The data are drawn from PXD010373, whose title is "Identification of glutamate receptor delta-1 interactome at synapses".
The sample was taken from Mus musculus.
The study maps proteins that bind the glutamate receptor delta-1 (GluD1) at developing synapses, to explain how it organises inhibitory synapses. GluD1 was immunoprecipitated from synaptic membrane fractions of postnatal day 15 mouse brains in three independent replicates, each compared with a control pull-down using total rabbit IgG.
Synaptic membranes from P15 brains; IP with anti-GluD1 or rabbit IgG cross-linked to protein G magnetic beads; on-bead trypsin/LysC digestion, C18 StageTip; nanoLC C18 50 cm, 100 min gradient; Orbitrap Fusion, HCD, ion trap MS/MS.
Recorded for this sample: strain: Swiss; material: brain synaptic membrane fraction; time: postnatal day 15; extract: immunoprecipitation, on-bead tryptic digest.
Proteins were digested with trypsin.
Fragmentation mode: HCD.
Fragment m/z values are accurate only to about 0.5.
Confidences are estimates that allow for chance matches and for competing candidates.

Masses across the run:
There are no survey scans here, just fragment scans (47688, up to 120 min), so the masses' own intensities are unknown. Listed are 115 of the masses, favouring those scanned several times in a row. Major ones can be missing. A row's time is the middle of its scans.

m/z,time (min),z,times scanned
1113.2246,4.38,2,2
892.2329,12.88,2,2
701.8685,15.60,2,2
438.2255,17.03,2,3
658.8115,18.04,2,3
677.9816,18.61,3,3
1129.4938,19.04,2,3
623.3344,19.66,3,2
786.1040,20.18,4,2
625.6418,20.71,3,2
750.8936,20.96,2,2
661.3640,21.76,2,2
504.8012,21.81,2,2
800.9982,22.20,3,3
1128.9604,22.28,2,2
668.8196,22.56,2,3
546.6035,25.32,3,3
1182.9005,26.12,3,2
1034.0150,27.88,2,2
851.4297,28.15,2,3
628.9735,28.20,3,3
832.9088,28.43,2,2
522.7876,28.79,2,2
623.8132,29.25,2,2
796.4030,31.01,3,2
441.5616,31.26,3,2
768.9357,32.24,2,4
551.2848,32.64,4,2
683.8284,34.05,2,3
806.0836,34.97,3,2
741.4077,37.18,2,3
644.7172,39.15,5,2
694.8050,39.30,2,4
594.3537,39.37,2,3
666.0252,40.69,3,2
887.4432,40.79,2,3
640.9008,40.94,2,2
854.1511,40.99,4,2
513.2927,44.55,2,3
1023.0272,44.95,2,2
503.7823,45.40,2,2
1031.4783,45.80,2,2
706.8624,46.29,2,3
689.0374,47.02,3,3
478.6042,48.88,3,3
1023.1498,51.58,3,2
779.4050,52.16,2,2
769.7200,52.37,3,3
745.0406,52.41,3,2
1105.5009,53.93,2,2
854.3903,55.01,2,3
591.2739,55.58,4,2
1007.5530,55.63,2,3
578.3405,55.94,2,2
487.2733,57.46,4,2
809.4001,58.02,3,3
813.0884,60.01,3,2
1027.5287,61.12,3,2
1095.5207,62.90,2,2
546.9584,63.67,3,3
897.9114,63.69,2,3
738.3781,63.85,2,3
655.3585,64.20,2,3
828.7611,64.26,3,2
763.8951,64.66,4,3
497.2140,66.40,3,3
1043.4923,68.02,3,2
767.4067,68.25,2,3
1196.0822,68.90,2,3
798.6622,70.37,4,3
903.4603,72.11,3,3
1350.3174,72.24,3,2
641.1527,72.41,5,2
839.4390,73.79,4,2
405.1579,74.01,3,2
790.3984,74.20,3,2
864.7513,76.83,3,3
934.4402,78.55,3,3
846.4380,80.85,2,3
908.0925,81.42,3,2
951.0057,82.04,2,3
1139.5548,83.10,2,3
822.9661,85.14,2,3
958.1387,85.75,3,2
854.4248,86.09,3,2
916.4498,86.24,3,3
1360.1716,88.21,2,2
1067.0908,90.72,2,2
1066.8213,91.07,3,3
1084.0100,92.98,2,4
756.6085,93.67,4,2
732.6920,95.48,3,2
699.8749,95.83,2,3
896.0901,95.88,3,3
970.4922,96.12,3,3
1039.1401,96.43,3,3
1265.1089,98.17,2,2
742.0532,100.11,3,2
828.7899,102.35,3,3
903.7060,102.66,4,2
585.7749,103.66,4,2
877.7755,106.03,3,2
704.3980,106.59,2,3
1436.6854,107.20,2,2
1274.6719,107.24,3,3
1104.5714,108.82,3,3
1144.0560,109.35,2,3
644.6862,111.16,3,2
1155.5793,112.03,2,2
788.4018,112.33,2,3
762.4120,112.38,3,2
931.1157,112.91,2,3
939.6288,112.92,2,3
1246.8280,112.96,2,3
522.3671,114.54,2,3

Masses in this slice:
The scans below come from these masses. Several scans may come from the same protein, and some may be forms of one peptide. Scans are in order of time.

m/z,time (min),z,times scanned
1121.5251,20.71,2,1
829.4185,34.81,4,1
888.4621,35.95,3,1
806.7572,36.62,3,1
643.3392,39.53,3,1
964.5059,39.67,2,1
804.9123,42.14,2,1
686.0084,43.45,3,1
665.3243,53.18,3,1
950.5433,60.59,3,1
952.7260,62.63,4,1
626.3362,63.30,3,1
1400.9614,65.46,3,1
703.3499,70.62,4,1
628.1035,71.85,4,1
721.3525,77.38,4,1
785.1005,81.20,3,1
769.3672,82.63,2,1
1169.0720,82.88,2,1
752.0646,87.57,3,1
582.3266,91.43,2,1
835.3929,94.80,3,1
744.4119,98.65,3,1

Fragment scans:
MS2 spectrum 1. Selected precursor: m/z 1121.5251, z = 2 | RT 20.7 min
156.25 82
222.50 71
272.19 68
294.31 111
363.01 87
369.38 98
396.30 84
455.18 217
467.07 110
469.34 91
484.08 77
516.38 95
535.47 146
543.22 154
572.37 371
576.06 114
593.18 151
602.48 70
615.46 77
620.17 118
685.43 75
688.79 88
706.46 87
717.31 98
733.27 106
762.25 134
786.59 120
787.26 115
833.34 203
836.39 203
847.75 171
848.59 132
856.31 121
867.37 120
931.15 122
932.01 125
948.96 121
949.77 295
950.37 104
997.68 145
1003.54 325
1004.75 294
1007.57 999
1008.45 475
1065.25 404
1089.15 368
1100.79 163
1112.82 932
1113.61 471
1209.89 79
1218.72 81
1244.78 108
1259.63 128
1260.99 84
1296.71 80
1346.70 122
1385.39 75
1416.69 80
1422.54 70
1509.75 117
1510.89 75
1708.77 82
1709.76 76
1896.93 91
Match: SEEHHLYSNPVREEATESK (confidence 0.99)
From: U2 snRNP-associated SURP motif-containing protein (U2surp, Q6NV83)
Matched peaks: a4 = 455.18, y5 = 535.47, b5-H2O = 602.48, b5 = 620.17, b6 = 733.27, y16^2 = 948.96, prec-H2O^2 = 1112.82, y11 = 1259.63, y12 = 1346.70, y13 = 1509.75, y13 13C = 1510.89, y16 = 1896.93

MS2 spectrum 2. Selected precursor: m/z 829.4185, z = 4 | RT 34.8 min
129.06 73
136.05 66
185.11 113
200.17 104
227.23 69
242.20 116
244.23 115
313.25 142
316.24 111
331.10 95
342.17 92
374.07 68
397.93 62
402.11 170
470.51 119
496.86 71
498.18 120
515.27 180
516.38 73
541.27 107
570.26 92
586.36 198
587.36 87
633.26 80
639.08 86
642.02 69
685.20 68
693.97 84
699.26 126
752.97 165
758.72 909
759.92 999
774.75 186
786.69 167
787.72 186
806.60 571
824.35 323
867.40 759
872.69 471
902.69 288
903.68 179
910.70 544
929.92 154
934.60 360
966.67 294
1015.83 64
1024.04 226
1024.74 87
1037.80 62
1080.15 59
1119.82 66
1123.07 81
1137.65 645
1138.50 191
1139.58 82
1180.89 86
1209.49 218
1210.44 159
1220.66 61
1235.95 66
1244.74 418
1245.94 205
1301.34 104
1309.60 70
Match: MAQALALQAGSPEDGAPPRGSESTPDSLHKAPK (confidence 0.99)
From: Liprin-alpha-3 (Ppfia3, P60469)
Matched peaks: y1-H2O = 129.06, b2-H2O = 185.11, y2-NH3 = 227.23, y2 = 244.23, b3-H2O = 313.25, b3 = 331.10, b4 = 402.11, y9^2 = 496.86, b5-NH3 = 498.18, b5 = 515.27, b5 13C = 516.38, b6 = 586.36, b6 13C = 587.36, b7 = 699.26, y22^3 = 758.72, y23^3 = 787.72, y24^3 = 806.60, y26^3 = 872.69, y17^2 = 902.69, y27^3 = 910.70, y28^3 = 934.60, y19^2 = 966.67, y20^2 = 1024.04, y23^2 or y11 = 1180.89, y24^2 = 1209.49, y25^2 = 1244.74, y12 = 1309.60

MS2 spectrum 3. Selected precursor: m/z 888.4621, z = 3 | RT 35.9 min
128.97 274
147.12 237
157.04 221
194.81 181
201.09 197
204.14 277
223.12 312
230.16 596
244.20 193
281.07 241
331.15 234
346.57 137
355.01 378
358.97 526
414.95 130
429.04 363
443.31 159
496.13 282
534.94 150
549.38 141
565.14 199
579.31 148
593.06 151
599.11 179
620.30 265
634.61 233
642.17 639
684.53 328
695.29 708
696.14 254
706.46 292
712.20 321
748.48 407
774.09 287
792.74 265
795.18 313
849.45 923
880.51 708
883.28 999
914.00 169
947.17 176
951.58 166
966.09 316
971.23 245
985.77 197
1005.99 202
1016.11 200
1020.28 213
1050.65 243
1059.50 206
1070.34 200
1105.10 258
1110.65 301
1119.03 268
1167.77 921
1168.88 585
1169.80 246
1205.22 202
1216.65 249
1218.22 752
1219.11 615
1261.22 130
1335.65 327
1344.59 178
Match: unassigned

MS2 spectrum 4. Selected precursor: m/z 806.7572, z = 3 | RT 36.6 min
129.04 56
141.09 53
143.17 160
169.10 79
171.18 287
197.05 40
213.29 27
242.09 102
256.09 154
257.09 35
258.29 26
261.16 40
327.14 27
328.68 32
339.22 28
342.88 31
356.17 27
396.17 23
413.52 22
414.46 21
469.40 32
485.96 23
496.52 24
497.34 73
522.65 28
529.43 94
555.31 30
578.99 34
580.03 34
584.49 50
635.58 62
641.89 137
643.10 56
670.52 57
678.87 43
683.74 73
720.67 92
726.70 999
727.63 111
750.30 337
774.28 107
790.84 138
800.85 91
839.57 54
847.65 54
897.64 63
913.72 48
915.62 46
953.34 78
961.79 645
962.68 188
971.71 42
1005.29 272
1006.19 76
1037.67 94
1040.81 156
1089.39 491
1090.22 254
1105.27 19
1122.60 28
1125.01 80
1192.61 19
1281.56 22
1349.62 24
Match: GIAPASPMLGNAGNPNKADIPERK (confidence 0.99)
From: MAP/microtubule affinity-regulating kinase 3 (Mark3, Q03141)
Matched peaks: a2 = 143.17, b2 = 171.18, b3 = 242.09, b4 = 339.22, b6 = 497.34, y4 = 529.43, y10^2 = 584.49, y21-H2O^3 = 720.67, y21^3 = 726.70, y22^3 = 750.30, y15^2 = 790.84, prec-H2O^3 = 800.85, y16^2 = 847.65, y18^2 = 961.79, y19^2 = 1005.29, y20^2 = 1040.81, y21^2 = 1089.39, y11 = 1281.56

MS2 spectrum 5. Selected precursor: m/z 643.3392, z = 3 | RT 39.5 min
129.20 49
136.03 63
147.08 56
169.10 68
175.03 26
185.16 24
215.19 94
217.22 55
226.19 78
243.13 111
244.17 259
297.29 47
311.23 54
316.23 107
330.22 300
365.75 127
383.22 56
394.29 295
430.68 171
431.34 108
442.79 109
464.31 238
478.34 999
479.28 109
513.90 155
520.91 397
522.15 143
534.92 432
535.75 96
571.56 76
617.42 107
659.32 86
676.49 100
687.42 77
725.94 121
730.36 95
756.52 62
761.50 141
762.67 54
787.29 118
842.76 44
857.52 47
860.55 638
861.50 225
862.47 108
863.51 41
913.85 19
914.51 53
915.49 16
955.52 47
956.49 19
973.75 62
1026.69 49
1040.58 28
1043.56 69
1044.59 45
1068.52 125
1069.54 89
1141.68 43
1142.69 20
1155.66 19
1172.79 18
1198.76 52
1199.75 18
Match: RYSDHAGPAIPSVVAYPK (confidence 0.99)
From: MAP/microtubule affinity-regulating kinase 3 (Mark3, Q03141)
Matched peaks: Y immonium = 136.03, y1 = 147.08, y2-H2O = 226.19, y2 = 244.17, b5^2 = 330.22, b6^2 = 365.75, b7^2 = 394.29, y8^2 = 430.68, b8^2 = 442.79, y4 or b9^2 = 478.34, y10-H2O^2 = 513.90, b10^2 = 534.92, y11^2 = 571.56, b5 = 659.32, y6 or b13^2 = 676.49, b14^2 = 725.94, b6 = 730.36, b15^2 or y15^2 = 761.50, b7 = 787.29, y8 = 860.55, y8 13C = 861.50, b9 = 955.52, b9 13C = 956.49, y9 = 973.75, y10-H2O = 1026.69, b10 = 1068.52, b10 13C = 1069.54, y11 = 1141.68, y11 13C = 1142.69, y12 = 1198.76, y12 13C = 1199.75

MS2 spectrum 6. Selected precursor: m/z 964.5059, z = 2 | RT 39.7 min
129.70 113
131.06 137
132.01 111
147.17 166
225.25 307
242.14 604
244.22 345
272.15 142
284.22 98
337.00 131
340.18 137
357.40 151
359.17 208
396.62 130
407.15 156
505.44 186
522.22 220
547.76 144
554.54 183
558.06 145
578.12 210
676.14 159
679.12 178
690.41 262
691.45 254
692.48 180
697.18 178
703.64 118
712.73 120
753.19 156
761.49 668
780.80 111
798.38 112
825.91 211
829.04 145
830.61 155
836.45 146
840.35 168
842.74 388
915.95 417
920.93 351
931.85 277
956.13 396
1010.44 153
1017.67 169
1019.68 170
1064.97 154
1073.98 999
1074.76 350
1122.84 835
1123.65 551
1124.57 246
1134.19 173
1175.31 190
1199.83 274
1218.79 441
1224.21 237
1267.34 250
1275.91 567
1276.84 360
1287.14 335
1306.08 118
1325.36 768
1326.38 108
Match: RYSDHAGPAIPSVVAYPK (confidence 0.90)
From: MAP/microtubule affinity-regulating kinase 3 (Mark3, Q03141)
Matched peaks: y1 = 147.17, y2 = 244.22, y3 or b3 = 407.15, b4 = 522.22, y15^2 or b15^2 = 761.49

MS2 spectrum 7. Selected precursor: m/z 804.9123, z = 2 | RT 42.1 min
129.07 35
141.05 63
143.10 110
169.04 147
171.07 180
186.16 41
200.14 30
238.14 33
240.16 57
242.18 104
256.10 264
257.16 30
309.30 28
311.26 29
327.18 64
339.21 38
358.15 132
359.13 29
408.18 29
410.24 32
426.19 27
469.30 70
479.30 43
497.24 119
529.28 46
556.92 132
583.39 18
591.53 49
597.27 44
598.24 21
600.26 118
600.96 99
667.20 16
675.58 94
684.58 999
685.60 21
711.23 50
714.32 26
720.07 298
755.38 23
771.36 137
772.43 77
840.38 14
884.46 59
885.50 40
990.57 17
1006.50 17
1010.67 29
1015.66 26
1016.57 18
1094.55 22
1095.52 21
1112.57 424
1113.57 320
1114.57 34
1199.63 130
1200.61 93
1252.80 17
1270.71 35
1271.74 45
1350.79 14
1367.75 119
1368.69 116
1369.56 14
Compared with scan 4, this peptide measures about 809.44 Da lighter. The peaks in common include that scan's b2, b3, b4 and b6. Moved by the same mass, divided by the ion's charge: scan 4's y18^2 to 556.92 (y11^2 here), y21^2 to 684.58 (y14^2 here).
Match: GIAPASPMLGNAGNPNK (confidence 0.99)
From: MAP/microtubule affinity-regulating kinase 3 (Mark3, Q03141)
Matched peaks: y1-H2O = 129.07, a2 = 143.10, b2 = 171.07, b3 = 242.18, a4 = 311.26, b4 = 339.21, y3 = 358.15, y3 13C = 359.13, b5 = 410.24, a6 = 469.30, b6-H2O = 479.30, b6 = 497.24, y5 = 529.28, y11^2 = 556.92, y6 = 600.26, y14-H2O^2 = 675.58, y14^2 = 684.58, y7 = 714.32, y15^2 = 720.07, y8 = 771.36, y8 13C = 772.43, y9 = 884.46, y9 13C = 885.50, y11-H2O = 1094.55, y11 = 1112.57, y11 13C = 1113.57, y12 = 1199.63, y12 13C = 1200.61, y13 = 1270.71, y14 = 1367.75, y14 13C = 1368.69

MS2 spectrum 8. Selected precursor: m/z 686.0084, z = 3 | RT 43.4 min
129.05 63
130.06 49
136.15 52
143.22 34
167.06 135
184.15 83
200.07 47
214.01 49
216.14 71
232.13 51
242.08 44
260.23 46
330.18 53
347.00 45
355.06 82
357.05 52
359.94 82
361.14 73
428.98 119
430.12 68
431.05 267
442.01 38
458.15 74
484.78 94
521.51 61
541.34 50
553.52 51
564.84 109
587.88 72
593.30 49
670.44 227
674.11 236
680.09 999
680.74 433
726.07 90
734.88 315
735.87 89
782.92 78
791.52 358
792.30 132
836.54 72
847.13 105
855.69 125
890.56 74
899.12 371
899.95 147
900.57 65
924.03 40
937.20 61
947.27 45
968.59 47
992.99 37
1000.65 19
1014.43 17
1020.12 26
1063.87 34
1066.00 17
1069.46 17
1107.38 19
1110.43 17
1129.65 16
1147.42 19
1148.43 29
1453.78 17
Match: QMSQLEEELGTAHRELGK (confidence 0.90)
From: Liprin-alpha-3 (Ppfia3, P60469)
Matched peaks: y1-H2O = 129.05, a2 = 232.13, b2-H2O = 242.08, b2 = 260.23, b3-NH3 = 330.18, b3 = 347.00, b4-NH3 = 458.15, y9^2 = 484.78, y10^2 = 541.34, y12^2 = 670.44, prec-H2O^3 = 680.09, y13-H2O^2 = 726.07, y13^2 = 734.88, y14^2 = 791.52, y15^2 = 855.69, y16^2 = 899.12, y9 = 968.59

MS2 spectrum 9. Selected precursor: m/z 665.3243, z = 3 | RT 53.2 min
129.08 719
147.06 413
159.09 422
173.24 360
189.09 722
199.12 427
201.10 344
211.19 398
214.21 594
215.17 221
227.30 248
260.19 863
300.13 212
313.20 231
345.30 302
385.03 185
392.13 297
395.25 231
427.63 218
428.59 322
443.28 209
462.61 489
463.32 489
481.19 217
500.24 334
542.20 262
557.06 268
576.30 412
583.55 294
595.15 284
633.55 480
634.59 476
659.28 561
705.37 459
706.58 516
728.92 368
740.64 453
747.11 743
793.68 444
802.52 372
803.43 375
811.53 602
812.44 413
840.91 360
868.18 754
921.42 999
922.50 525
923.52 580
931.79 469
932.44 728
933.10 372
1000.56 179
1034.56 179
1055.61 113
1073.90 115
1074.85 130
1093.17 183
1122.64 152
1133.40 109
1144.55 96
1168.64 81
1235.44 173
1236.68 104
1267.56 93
Match: MGALEEKNSLSEEIANMK (confidence 0.99)
From: Liprin-alpha-3 (Ppfia3, P60469)
Matched peaks: y1-H2O = 129.08, y1 = 147.06, b2 = 189.09, b3 or y2-H2O = 260.19, y3 = 392.13, y4 = 463.32, b9^2 = 481.19, y5 = 576.30, y6 = 705.37, y13^2 = 747.11, y14^2 = 811.53, y15^2 = 868.18, y8 = 921.42, y8 13C = 922.50, y17^2 = 932.44, y9 = 1034.56, b10-H2O = 1055.61

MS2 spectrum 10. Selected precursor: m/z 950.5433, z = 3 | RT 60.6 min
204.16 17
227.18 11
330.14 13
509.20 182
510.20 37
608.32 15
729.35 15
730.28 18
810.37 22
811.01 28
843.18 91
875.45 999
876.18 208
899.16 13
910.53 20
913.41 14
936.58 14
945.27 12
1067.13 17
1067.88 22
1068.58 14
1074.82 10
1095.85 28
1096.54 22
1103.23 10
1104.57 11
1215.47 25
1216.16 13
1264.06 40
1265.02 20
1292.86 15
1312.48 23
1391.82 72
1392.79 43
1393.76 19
Match: LLPPPAAGPPAAPAAVPPAAVPARPTAPASR (confidence 0.90)
From: Serine/threonine-protein kinase SIK3 (Sik3, Q6P4S6)
Matched peaks: y28^3 = 843.18, y29^3 = 875.45, y24^2 = 1095.85, y27^2 = 1215.47, y28^2 = 1264.06, b15 = 1292.86, y29^2 = 1312.48, b16 = 1391.82, b16 13C = 1392.79

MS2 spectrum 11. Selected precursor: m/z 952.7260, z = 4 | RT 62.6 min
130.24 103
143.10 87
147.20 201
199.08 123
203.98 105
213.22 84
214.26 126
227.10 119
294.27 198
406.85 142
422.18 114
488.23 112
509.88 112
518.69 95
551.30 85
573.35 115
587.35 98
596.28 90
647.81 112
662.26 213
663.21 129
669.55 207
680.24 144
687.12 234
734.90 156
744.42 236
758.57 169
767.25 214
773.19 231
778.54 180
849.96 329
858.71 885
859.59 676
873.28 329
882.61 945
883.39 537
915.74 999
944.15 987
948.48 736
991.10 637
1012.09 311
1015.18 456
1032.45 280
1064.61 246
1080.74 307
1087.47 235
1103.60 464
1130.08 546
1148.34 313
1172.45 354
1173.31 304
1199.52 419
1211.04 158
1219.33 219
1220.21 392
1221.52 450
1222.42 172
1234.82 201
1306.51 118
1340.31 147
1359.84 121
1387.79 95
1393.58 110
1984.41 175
Match: GRPLPEPYEASRDLAQAPDMQGGHAVLIASEEQFK (confidence 0.90)
From: Lethal(2) giant larvae protein homolog 1 (Llgl1, Q80Y17)
Matched peaks: y1 = 147.20, b2 = 214.26, y2 = 294.27, y3 = 422.18, y4 = 551.30, y5-H2O = 662.26, y5 = 680.24, b13^2 = 734.90, y6 = 767.25, b24^3 = 858.71, y16^2 = 873.28, b25^3 = 882.61, b26^3 = 915.74, prec-H2O^4 = 948.48, b28^3 = 991.10, b19^2 = 1032.45, y9 = 1064.61, b33^3 = 1172.45, b23^2 or y23-H2O^2 = 1219.33, b34^3 = 1221.52, y11 = 1234.82, y24^2 = 1306.51

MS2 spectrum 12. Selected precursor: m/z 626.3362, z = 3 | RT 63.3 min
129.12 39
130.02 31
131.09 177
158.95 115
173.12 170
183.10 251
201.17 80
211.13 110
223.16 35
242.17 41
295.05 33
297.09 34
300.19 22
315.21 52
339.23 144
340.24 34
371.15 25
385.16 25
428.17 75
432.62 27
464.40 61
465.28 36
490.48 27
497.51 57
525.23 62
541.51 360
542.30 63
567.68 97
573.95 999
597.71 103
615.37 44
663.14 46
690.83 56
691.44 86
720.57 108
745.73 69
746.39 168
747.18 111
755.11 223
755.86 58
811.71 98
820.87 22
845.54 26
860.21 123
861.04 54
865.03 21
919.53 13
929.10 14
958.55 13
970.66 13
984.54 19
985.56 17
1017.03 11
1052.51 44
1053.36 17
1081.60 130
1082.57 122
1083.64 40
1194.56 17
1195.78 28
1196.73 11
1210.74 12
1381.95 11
Match: SAPIQWLPGHDLQSLSK (confidence 0.99)
From: Testis-specific Y-encoded-like protein 5 (Tspyl5, Q69ZB3)
Matched peaks: y1-H2O = 129.12, a2 = 131.09, y8^2 = 464.40, y10^2 or y14^3 = 541.51, y15^3 = 573.95, y11^2 or y16^3 = 597.71, y12^2 = 690.83, y13-NH3^2 or y13-H2O^2 = 746.39, y13^2 = 755.11, y14^2 = 811.71, y15^2 = 860.21, y9 = 984.54, y10 = 1081.60, y11 = 1194.56

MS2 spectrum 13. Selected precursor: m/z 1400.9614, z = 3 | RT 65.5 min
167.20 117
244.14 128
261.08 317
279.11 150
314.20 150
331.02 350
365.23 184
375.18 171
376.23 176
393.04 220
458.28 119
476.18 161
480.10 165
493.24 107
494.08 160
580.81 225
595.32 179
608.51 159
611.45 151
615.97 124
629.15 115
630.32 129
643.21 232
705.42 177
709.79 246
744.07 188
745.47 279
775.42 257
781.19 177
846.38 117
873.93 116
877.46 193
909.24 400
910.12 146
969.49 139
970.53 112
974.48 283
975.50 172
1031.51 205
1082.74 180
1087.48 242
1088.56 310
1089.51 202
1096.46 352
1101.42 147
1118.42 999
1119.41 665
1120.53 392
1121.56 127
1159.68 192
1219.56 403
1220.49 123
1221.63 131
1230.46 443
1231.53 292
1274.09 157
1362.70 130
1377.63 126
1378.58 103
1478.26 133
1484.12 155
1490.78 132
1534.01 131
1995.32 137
Match: NPHVQQAAQNAAMGAAQGAM[Oxidation]NQPQTQYSATPNYTYSNEM as its M+1 isotope (confidence 0.40); alternatively NPHVQQAAQN[Deamidated]AAMGAAQGAM[Oxidation]NQPQTQYSATPNYTYSNEM (confidence 0.25); alternatively NPHVQQAAQ[Deamidated]NAAMGAAQGAM[Oxidation]NQPQTQYSATPNYTYSNEM (confidence 0.05); alternatively something else (confidence 0.30)
Deamidation and a 13C precursor both add about 1 Da.
From: Secretory carrier-associated membrane protein 5 (Scamp5, Q9JKD3), if the peptide is right
Matched peaks (best match): y2-H2O = 261.08, y2 = 279.11, b3-H2O = 331.02, y3-H2O = 375.18, y3 = 393.04, y4 = 480.10, b12^2 = 615.97, y5 = 643.21, b14^2 = 709.79, y6 = 744.07, b15^2 = 745.47, b7 = 775.42, b16^2 = 781.19, b8 = 846.38, b19^2 = 909.24, b9 = 974.48, b9 13C = 975.50, b10 = 1088.56, b10 13C = 1089.51, y9-NH3 = 1101.42, y9 = 1118.42, y9 13C = 1119.41, b11 = 1159.68, y10 = 1219.56, y10 13C = 1220.49, b12 = 1230.46, b12 13C = 1231.53, y12 = 1377.63, y12 13C = 1378.58, y37^2 = 1995.32

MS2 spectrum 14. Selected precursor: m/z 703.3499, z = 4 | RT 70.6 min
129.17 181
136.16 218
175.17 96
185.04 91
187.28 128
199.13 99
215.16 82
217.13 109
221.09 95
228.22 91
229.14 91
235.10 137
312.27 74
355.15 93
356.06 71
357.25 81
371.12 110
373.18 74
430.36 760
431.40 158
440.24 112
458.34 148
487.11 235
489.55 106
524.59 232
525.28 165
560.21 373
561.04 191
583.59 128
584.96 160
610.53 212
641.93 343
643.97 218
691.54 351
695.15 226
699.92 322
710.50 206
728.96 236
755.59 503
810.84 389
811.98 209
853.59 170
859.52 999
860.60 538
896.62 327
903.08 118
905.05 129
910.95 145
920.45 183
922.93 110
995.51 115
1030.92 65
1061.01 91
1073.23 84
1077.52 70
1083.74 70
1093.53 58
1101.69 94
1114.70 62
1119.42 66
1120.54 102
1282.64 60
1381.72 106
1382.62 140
Match: HHTIQNSDDAYVQLDTLPGMSLVAGK (confidence 0.90)
From: Serine/threonine-protein kinase SIK3 (Sik3, Q6P4S6)
Matched peaks: Y immonium = 136.16, y4-NH3 or b6-H2O^2 = 357.25, y9^2 = 430.36, y5 or y10^2 = 487.11, b9^2 = 524.59, b10^2 = 560.21, b11^2 = 641.93, b12^2 = 691.54, b13^2 = 755.59, y9 = 859.52, y9 13C = 860.60, b16-H2O^2 = 910.95, b10 = 1119.42, b11 = 1282.64, b12 = 1381.72

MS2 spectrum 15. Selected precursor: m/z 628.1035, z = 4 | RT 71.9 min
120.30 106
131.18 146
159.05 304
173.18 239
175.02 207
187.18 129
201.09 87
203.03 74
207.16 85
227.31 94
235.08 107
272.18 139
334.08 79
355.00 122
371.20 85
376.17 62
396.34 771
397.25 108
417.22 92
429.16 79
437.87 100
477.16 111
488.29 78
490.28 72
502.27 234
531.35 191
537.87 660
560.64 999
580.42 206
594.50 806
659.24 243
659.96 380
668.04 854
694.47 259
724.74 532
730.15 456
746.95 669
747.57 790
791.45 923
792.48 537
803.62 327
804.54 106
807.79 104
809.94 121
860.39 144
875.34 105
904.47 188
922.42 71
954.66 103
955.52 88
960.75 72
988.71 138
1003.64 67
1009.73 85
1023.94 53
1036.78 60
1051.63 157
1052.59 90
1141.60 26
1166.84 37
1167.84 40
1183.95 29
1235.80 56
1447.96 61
Match: SALPALGREHLEALFLPYDLKR (confidence 0.90)
From: RNA cytidine acetyltransferase (Nat10, Q8K224)
Matched peaks: a2 = 131.18, b2 = 159.05, y1 = 175.02, b3 = 272.18, y6^2 = 396.34, y4 = 531.35, y5 = 694.47, b14^2 = 730.15, y19^3 = 746.95, y6 = 791.45, y6 13C = 792.48, b15^2 = 803.62, b16^2 = 860.39, y7 = 904.47, y8 = 1051.63, y8 13C = 1052.59, y10 = 1235.80

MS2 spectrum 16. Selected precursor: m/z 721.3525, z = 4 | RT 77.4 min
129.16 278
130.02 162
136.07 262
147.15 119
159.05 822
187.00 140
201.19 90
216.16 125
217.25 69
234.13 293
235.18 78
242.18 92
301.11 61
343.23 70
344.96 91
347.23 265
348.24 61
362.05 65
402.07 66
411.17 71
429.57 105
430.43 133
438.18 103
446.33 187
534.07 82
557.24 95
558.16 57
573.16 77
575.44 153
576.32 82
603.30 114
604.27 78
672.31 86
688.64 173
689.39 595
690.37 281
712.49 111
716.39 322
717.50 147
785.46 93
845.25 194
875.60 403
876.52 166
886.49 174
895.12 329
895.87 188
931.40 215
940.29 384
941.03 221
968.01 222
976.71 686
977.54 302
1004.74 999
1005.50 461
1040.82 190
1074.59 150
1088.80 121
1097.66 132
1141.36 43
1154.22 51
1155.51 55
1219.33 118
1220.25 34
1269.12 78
Match: LKDMDLSQYVIRGDDEEWNEVLSK (confidence 0.99)
From: RNA cytidine acetyltransferase (Nat10, Q8K224)
Matched peaks: y1-H2O = 129.16, Y immonium = 136.07, y1 = 147.15, W immonium = 159.05, y2-H2O = 216.16, y2 = 234.13, b2 = 242.18, y3 = 347.23, b7^2 = 402.07, y7^2 = 438.18, y4 = 446.33, y5-H2O = 557.24, y5 = 575.44, b5 = 603.30, y6-NH3 = 672.31, y6 = 689.39, y6 13C = 690.37, b6 = 716.39, b6 13C = 717.50, b7-H2O = 785.46, y14^2 = 845.25, b15^2 or y7 = 875.60, y15^2 = 895.12, b16^2 = 940.29, y16^2 = 976.71, b17^2 = 1004.74, y17^2 = 1040.82, b18^2 = 1097.66, b20^2 = 1219.33

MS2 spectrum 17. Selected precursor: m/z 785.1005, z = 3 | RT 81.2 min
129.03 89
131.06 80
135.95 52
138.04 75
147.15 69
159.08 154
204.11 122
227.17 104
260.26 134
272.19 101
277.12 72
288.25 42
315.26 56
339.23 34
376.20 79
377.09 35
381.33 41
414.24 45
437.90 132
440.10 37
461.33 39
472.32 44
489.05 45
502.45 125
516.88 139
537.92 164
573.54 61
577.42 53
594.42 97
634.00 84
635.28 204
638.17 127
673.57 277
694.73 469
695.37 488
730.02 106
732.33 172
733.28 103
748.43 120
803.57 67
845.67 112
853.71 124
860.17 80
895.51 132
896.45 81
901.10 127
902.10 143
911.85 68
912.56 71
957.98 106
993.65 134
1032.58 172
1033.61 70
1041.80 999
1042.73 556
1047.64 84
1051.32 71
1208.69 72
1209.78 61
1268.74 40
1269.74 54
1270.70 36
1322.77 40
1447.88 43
Against scan 15, this peptide measures about 156.11 Da lighter. The peaks in common include that scan's b2, b3, b15^2 and b16^2. Shifted by that mass, divided by the ion's charge: that scan's y6 to 635.28 (y5 here), y7 to 748.43 (y6 here), y19^3 to 694.73 (y18^3 here).
Match: SALPALGREHLEALFLPYDLK (confidence 0.99)
From: RNA cytidine acetyltransferase (Nat10, Q8K224)
Matched peaks: y1-H2O = 129.03, a2 = 131.06, Y immonium = 135.95, y1 = 147.15, b2 = 159.08, y2 = 260.26, b3 = 272.19, b10^2 = 516.88, b11^2 = 573.54, y5 = 635.28, b12^2 = 638.17, b13^2 = 673.57, y18^3 = 694.73, y12^2 or b14^2 = 730.02, y6 = 748.43, b15^2 = 803.57, b16^2 = 860.17, y7 or b9 = 895.51, y15^2 = 901.10, y16^2 = 957.98, b10 = 1032.58, b10 13C = 1033.61, y18^2 = 1041.80, b19^2 = 1047.64, y10 = 1208.69, y10 13C = 1209.78

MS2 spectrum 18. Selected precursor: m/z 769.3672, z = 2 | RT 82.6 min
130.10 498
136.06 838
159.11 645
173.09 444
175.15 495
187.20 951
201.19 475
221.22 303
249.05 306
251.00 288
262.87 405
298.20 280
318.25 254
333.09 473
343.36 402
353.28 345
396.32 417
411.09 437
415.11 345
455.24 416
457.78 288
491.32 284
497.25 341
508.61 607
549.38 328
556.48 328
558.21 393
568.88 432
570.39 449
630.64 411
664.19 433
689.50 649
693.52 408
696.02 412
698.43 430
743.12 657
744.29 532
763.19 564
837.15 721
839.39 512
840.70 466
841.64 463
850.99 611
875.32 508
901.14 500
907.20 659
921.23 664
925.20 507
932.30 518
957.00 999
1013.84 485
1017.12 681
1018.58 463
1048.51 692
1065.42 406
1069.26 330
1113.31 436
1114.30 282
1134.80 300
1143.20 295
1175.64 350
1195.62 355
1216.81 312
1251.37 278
Match: no confident match

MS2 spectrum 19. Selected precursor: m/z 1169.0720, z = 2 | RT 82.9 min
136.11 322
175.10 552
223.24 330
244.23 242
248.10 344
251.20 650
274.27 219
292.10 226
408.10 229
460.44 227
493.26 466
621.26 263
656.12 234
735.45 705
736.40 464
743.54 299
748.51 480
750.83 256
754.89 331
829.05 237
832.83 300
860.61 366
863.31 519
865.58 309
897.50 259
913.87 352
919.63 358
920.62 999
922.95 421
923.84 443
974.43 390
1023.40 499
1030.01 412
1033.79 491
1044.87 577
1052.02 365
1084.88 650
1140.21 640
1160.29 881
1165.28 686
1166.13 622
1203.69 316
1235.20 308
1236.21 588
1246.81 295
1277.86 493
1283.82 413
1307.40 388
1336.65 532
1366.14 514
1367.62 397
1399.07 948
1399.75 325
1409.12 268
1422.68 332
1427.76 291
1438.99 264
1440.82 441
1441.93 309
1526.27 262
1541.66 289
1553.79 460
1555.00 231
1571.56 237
Match: FTDEYQLYEDIGKGAFSVVR (confidence 0.99)
From: Calcium/calmodulin-dependent protein kinase type II subunit beta (Camk2b, P28652)
Matched peaks: Y immonium = 136.11, y1 = 175.10, y2 = 274.27, y4 = 460.44, b4 = 493.26, b5 = 656.12, y7 = 735.45, b7 = 897.50, y9 = 920.62, y16^2 = 922.95, y10 = 1033.79, prec-H2O^2 = 1160.29, y12 = 1277.86, y13 = 1440.82, y13 13C = 1441.93, y14 = 1553.79

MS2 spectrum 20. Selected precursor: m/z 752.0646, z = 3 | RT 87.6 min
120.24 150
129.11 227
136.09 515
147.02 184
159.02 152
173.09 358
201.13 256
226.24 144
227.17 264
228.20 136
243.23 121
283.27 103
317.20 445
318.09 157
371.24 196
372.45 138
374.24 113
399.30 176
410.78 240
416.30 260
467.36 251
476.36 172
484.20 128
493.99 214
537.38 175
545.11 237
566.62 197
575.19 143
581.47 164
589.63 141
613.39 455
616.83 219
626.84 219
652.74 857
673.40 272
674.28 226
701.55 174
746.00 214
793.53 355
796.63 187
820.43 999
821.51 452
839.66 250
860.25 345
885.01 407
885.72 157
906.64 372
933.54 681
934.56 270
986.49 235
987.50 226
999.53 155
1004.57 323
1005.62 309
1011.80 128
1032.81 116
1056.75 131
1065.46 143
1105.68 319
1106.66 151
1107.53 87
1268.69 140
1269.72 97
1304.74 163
Match: NKQLEPEFYTALFQEVGLK (confidence 0.99)
From: Ral GTPase-activating protein subunit beta (Ralgapb, Q8BQZ4)
Matched peaks: y1-H2O = 129.11, Y immonium = 136.09, y1 = 147.02, y3 = 317.20, b3 = 371.24, y4-NH3 = 399.30, y7^2 = 410.78, y4 = 416.30, b4 = 484.20, b8^2 or y9-H2O^2 = 493.99, b9^2 = 575.19, b5 = 613.39, b10-H2O^2 = 616.83, y6 = 673.40, y7 = 820.43, y8 = 933.54, y8 13C = 934.56, b8 = 986.49, y9 = 1004.57, y10 = 1105.68, y10 13C = 1106.66, y11 = 1268.69, y11 13C = 1269.72

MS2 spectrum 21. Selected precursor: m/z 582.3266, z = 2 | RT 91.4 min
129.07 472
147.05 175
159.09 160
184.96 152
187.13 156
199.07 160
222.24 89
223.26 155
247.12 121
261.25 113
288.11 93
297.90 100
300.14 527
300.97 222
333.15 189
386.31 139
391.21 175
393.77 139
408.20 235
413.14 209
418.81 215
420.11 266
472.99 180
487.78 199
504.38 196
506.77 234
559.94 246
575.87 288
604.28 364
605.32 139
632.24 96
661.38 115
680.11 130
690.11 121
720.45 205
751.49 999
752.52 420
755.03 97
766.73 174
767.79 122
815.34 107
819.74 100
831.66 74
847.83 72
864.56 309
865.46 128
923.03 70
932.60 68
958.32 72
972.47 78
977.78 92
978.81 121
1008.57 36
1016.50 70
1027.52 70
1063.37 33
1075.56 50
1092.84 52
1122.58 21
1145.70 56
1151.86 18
Match: ADLLFALSWK (confidence 0.99)
From: Tetratricopeptide repeat protein 14 (Ttc14, Q9CSP9)
Matched peaks: y1-H2O = 129.07, y1 = 147.05, b2 = 187.13, b3 = 300.14, y2 = 333.15, b4 = 413.14, y3 = 420.11, y5 = 604.28, y5 13C = 605.32, y6 = 751.49, y6 13C = 752.52, y7 = 864.56, y7 13C = 865.46, y8 = 977.78, y9-NH3 = 1075.56

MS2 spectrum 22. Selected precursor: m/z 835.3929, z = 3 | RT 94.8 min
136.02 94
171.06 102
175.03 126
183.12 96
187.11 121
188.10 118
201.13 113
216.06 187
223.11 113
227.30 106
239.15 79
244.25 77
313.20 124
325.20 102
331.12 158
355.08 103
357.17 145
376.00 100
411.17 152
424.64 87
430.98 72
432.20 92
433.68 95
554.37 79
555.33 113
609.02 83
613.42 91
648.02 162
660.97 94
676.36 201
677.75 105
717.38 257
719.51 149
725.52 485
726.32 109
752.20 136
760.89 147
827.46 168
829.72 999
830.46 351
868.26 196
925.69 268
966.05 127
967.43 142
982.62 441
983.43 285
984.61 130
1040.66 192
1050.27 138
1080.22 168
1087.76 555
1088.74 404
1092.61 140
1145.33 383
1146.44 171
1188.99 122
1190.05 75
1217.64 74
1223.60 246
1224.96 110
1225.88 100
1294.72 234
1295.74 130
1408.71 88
Match: QSDPLNDDVLLAMEDMGLDKER (confidence 0.99)
From: Serine/threonine-protein kinase SIK3 (Sik3, Q6P4S6)
Matched peaks: y1 = 175.03, b2 = 216.06, b3-H2O = 313.20, b3 = 331.12, b4-NH3 = 411.17, y3 = 432.20, y11^2 = 648.02, y6 = 717.38, y19^3 = 725.52, y13^2 = 760.89, prec-H2O^3 = 829.72, y7-H2O = 830.46, y15^2 or b8-NH3 = 868.26, y16^2 = 925.69, b9-NH3 = 967.43, y17^2 = 982.62, y19^2 = 1087.76, y9 or b20-NH3^2 = 1092.61, y20^2 = 1145.33, y21^2 = 1188.99, y10 = 1223.60, y11 = 1294.72, y11 13C = 1295.74

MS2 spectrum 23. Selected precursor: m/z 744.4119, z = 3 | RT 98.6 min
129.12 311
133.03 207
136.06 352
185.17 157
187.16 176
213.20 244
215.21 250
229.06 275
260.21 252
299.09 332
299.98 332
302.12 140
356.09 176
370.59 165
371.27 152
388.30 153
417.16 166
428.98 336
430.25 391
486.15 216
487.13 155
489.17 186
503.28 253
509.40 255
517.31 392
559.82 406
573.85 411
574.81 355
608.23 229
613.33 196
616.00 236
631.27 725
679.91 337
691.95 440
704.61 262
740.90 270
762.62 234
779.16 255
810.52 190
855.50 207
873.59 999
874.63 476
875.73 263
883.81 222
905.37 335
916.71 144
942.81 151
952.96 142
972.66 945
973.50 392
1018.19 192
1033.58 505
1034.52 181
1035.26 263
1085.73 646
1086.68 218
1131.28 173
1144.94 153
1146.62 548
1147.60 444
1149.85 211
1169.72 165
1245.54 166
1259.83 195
Match: LEKEQLEYIIVELQDQLK (confidence 0.99)
From: RUN domain-containing protein 3B (Rundc3b, Q6PDC0)
Matched peaks: y1-H2O = 129.12, Y immonium = 136.06, a2 = 215.21, y2 = 260.21, y3 = 388.30, y4 = 503.28, b8^2 = 517.31, b9^2 = 573.85, y5-H2O = 613.33, y5 = 631.27, b11^2 = 679.91, y7-H2O = 855.50, y7 = 873.59, y7 13C = 874.63, y8 = 972.66, y8 13C = 973.50, b8 = 1033.58, b8 13C = 1034.52, y9 = 1085.73, y9 13C = 1086.68, b9 = 1146.62, b9 13C = 1147.60, b10 = 1259.83

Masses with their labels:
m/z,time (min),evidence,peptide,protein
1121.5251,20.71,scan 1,SEEHHLYSNPVREEATESK,U2surp
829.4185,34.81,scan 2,MAQALALQAGSPEDGAPPRGSESTPDSLHKAPK,Ppfia3
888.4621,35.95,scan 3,unknown,-
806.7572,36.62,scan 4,GIAPASPMLGNAGNPNKADIPERK,Mark3
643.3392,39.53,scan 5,RYSDHAGPAIPSVVAYPK,Mark3
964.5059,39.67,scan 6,RYSDHAGPAIPSVVAYPK,Mark3
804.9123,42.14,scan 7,GIAPASPMLGNAGNPNK,Mark3
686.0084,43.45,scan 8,QMSQLEEELGTAHRELGK,Ppfia3
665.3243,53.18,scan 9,MGALEEKNSLSEEIANMK,Ppfia3
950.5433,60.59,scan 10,LLPPPAAGPPAAPAAVPPAAVPARPTAPASR,Sik3
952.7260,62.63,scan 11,GRPLPEPYEASRDLAQAPDMQGGHAVLIASEEQFK,Llgl1
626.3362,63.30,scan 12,SAPIQWLPGHDLQSLSK,Tspyl5
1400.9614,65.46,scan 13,NPHVQQAAQNAAMGAAQGAM[Oxidation]NQPQTQYSATPNYTYSNEM as its M+1 isotope (only a guess),"Scamp5, if the peptide is right"
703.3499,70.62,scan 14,HHTIQNSDDAYVQLDTLPGMSLVAGK,Sik3
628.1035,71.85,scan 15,SALPALGREHLEALFLPYDLKR,Nat10
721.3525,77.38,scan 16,LKDMDLSQYVIRGDDEEWNEVLSK,Nat10
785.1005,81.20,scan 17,SALPALGREHLEALFLPYDLK,Nat10
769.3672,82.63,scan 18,unknown,-
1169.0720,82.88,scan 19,FTDEYQLYEDIGKGAFSVVR,Camk2b
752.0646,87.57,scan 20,NKQLEPEFYTALFQEVGLK,Ralgapb
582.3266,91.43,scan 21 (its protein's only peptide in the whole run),ADLLFALSWK,Ttc14 (rests on one peptide)
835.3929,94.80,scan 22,QSDPLNDDVLLAMEDMGLDKER,Sik3
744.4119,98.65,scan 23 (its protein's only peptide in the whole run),LEKEQLEYIIVELQDQLK,Rundc3b (rests on one peptide)

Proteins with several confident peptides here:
- Scans 2, 8 and 9: 3 peptides of Liprin-alpha-3 (Ppfia3, P60469). These scans cover residues 262-279, 453-470 and 727-759 of its 1194 residues.
- Scans 4, 5, 6 and 7: 3 peptides of MAP/microtubule affinity-regulating kinase 3 (Mark3, Q03141). These scans cover residues 417-434 and 464-487 of its 753 residues.
- Scans 10, 14 and 22: 3 peptides of Serine/threonine-protein kinase SIK3 (Sik3, Q6P4S6). These scans cover residues 26-56, 341-362 and 1264-1289 of its 1369 residues.
- Scans 15, 16 and 17: 3 peptides of RNA cytidine acetyltransferase (Nat10, Q8K224). These scans cover residues 803-824 and 955-978 of its 1024 residues.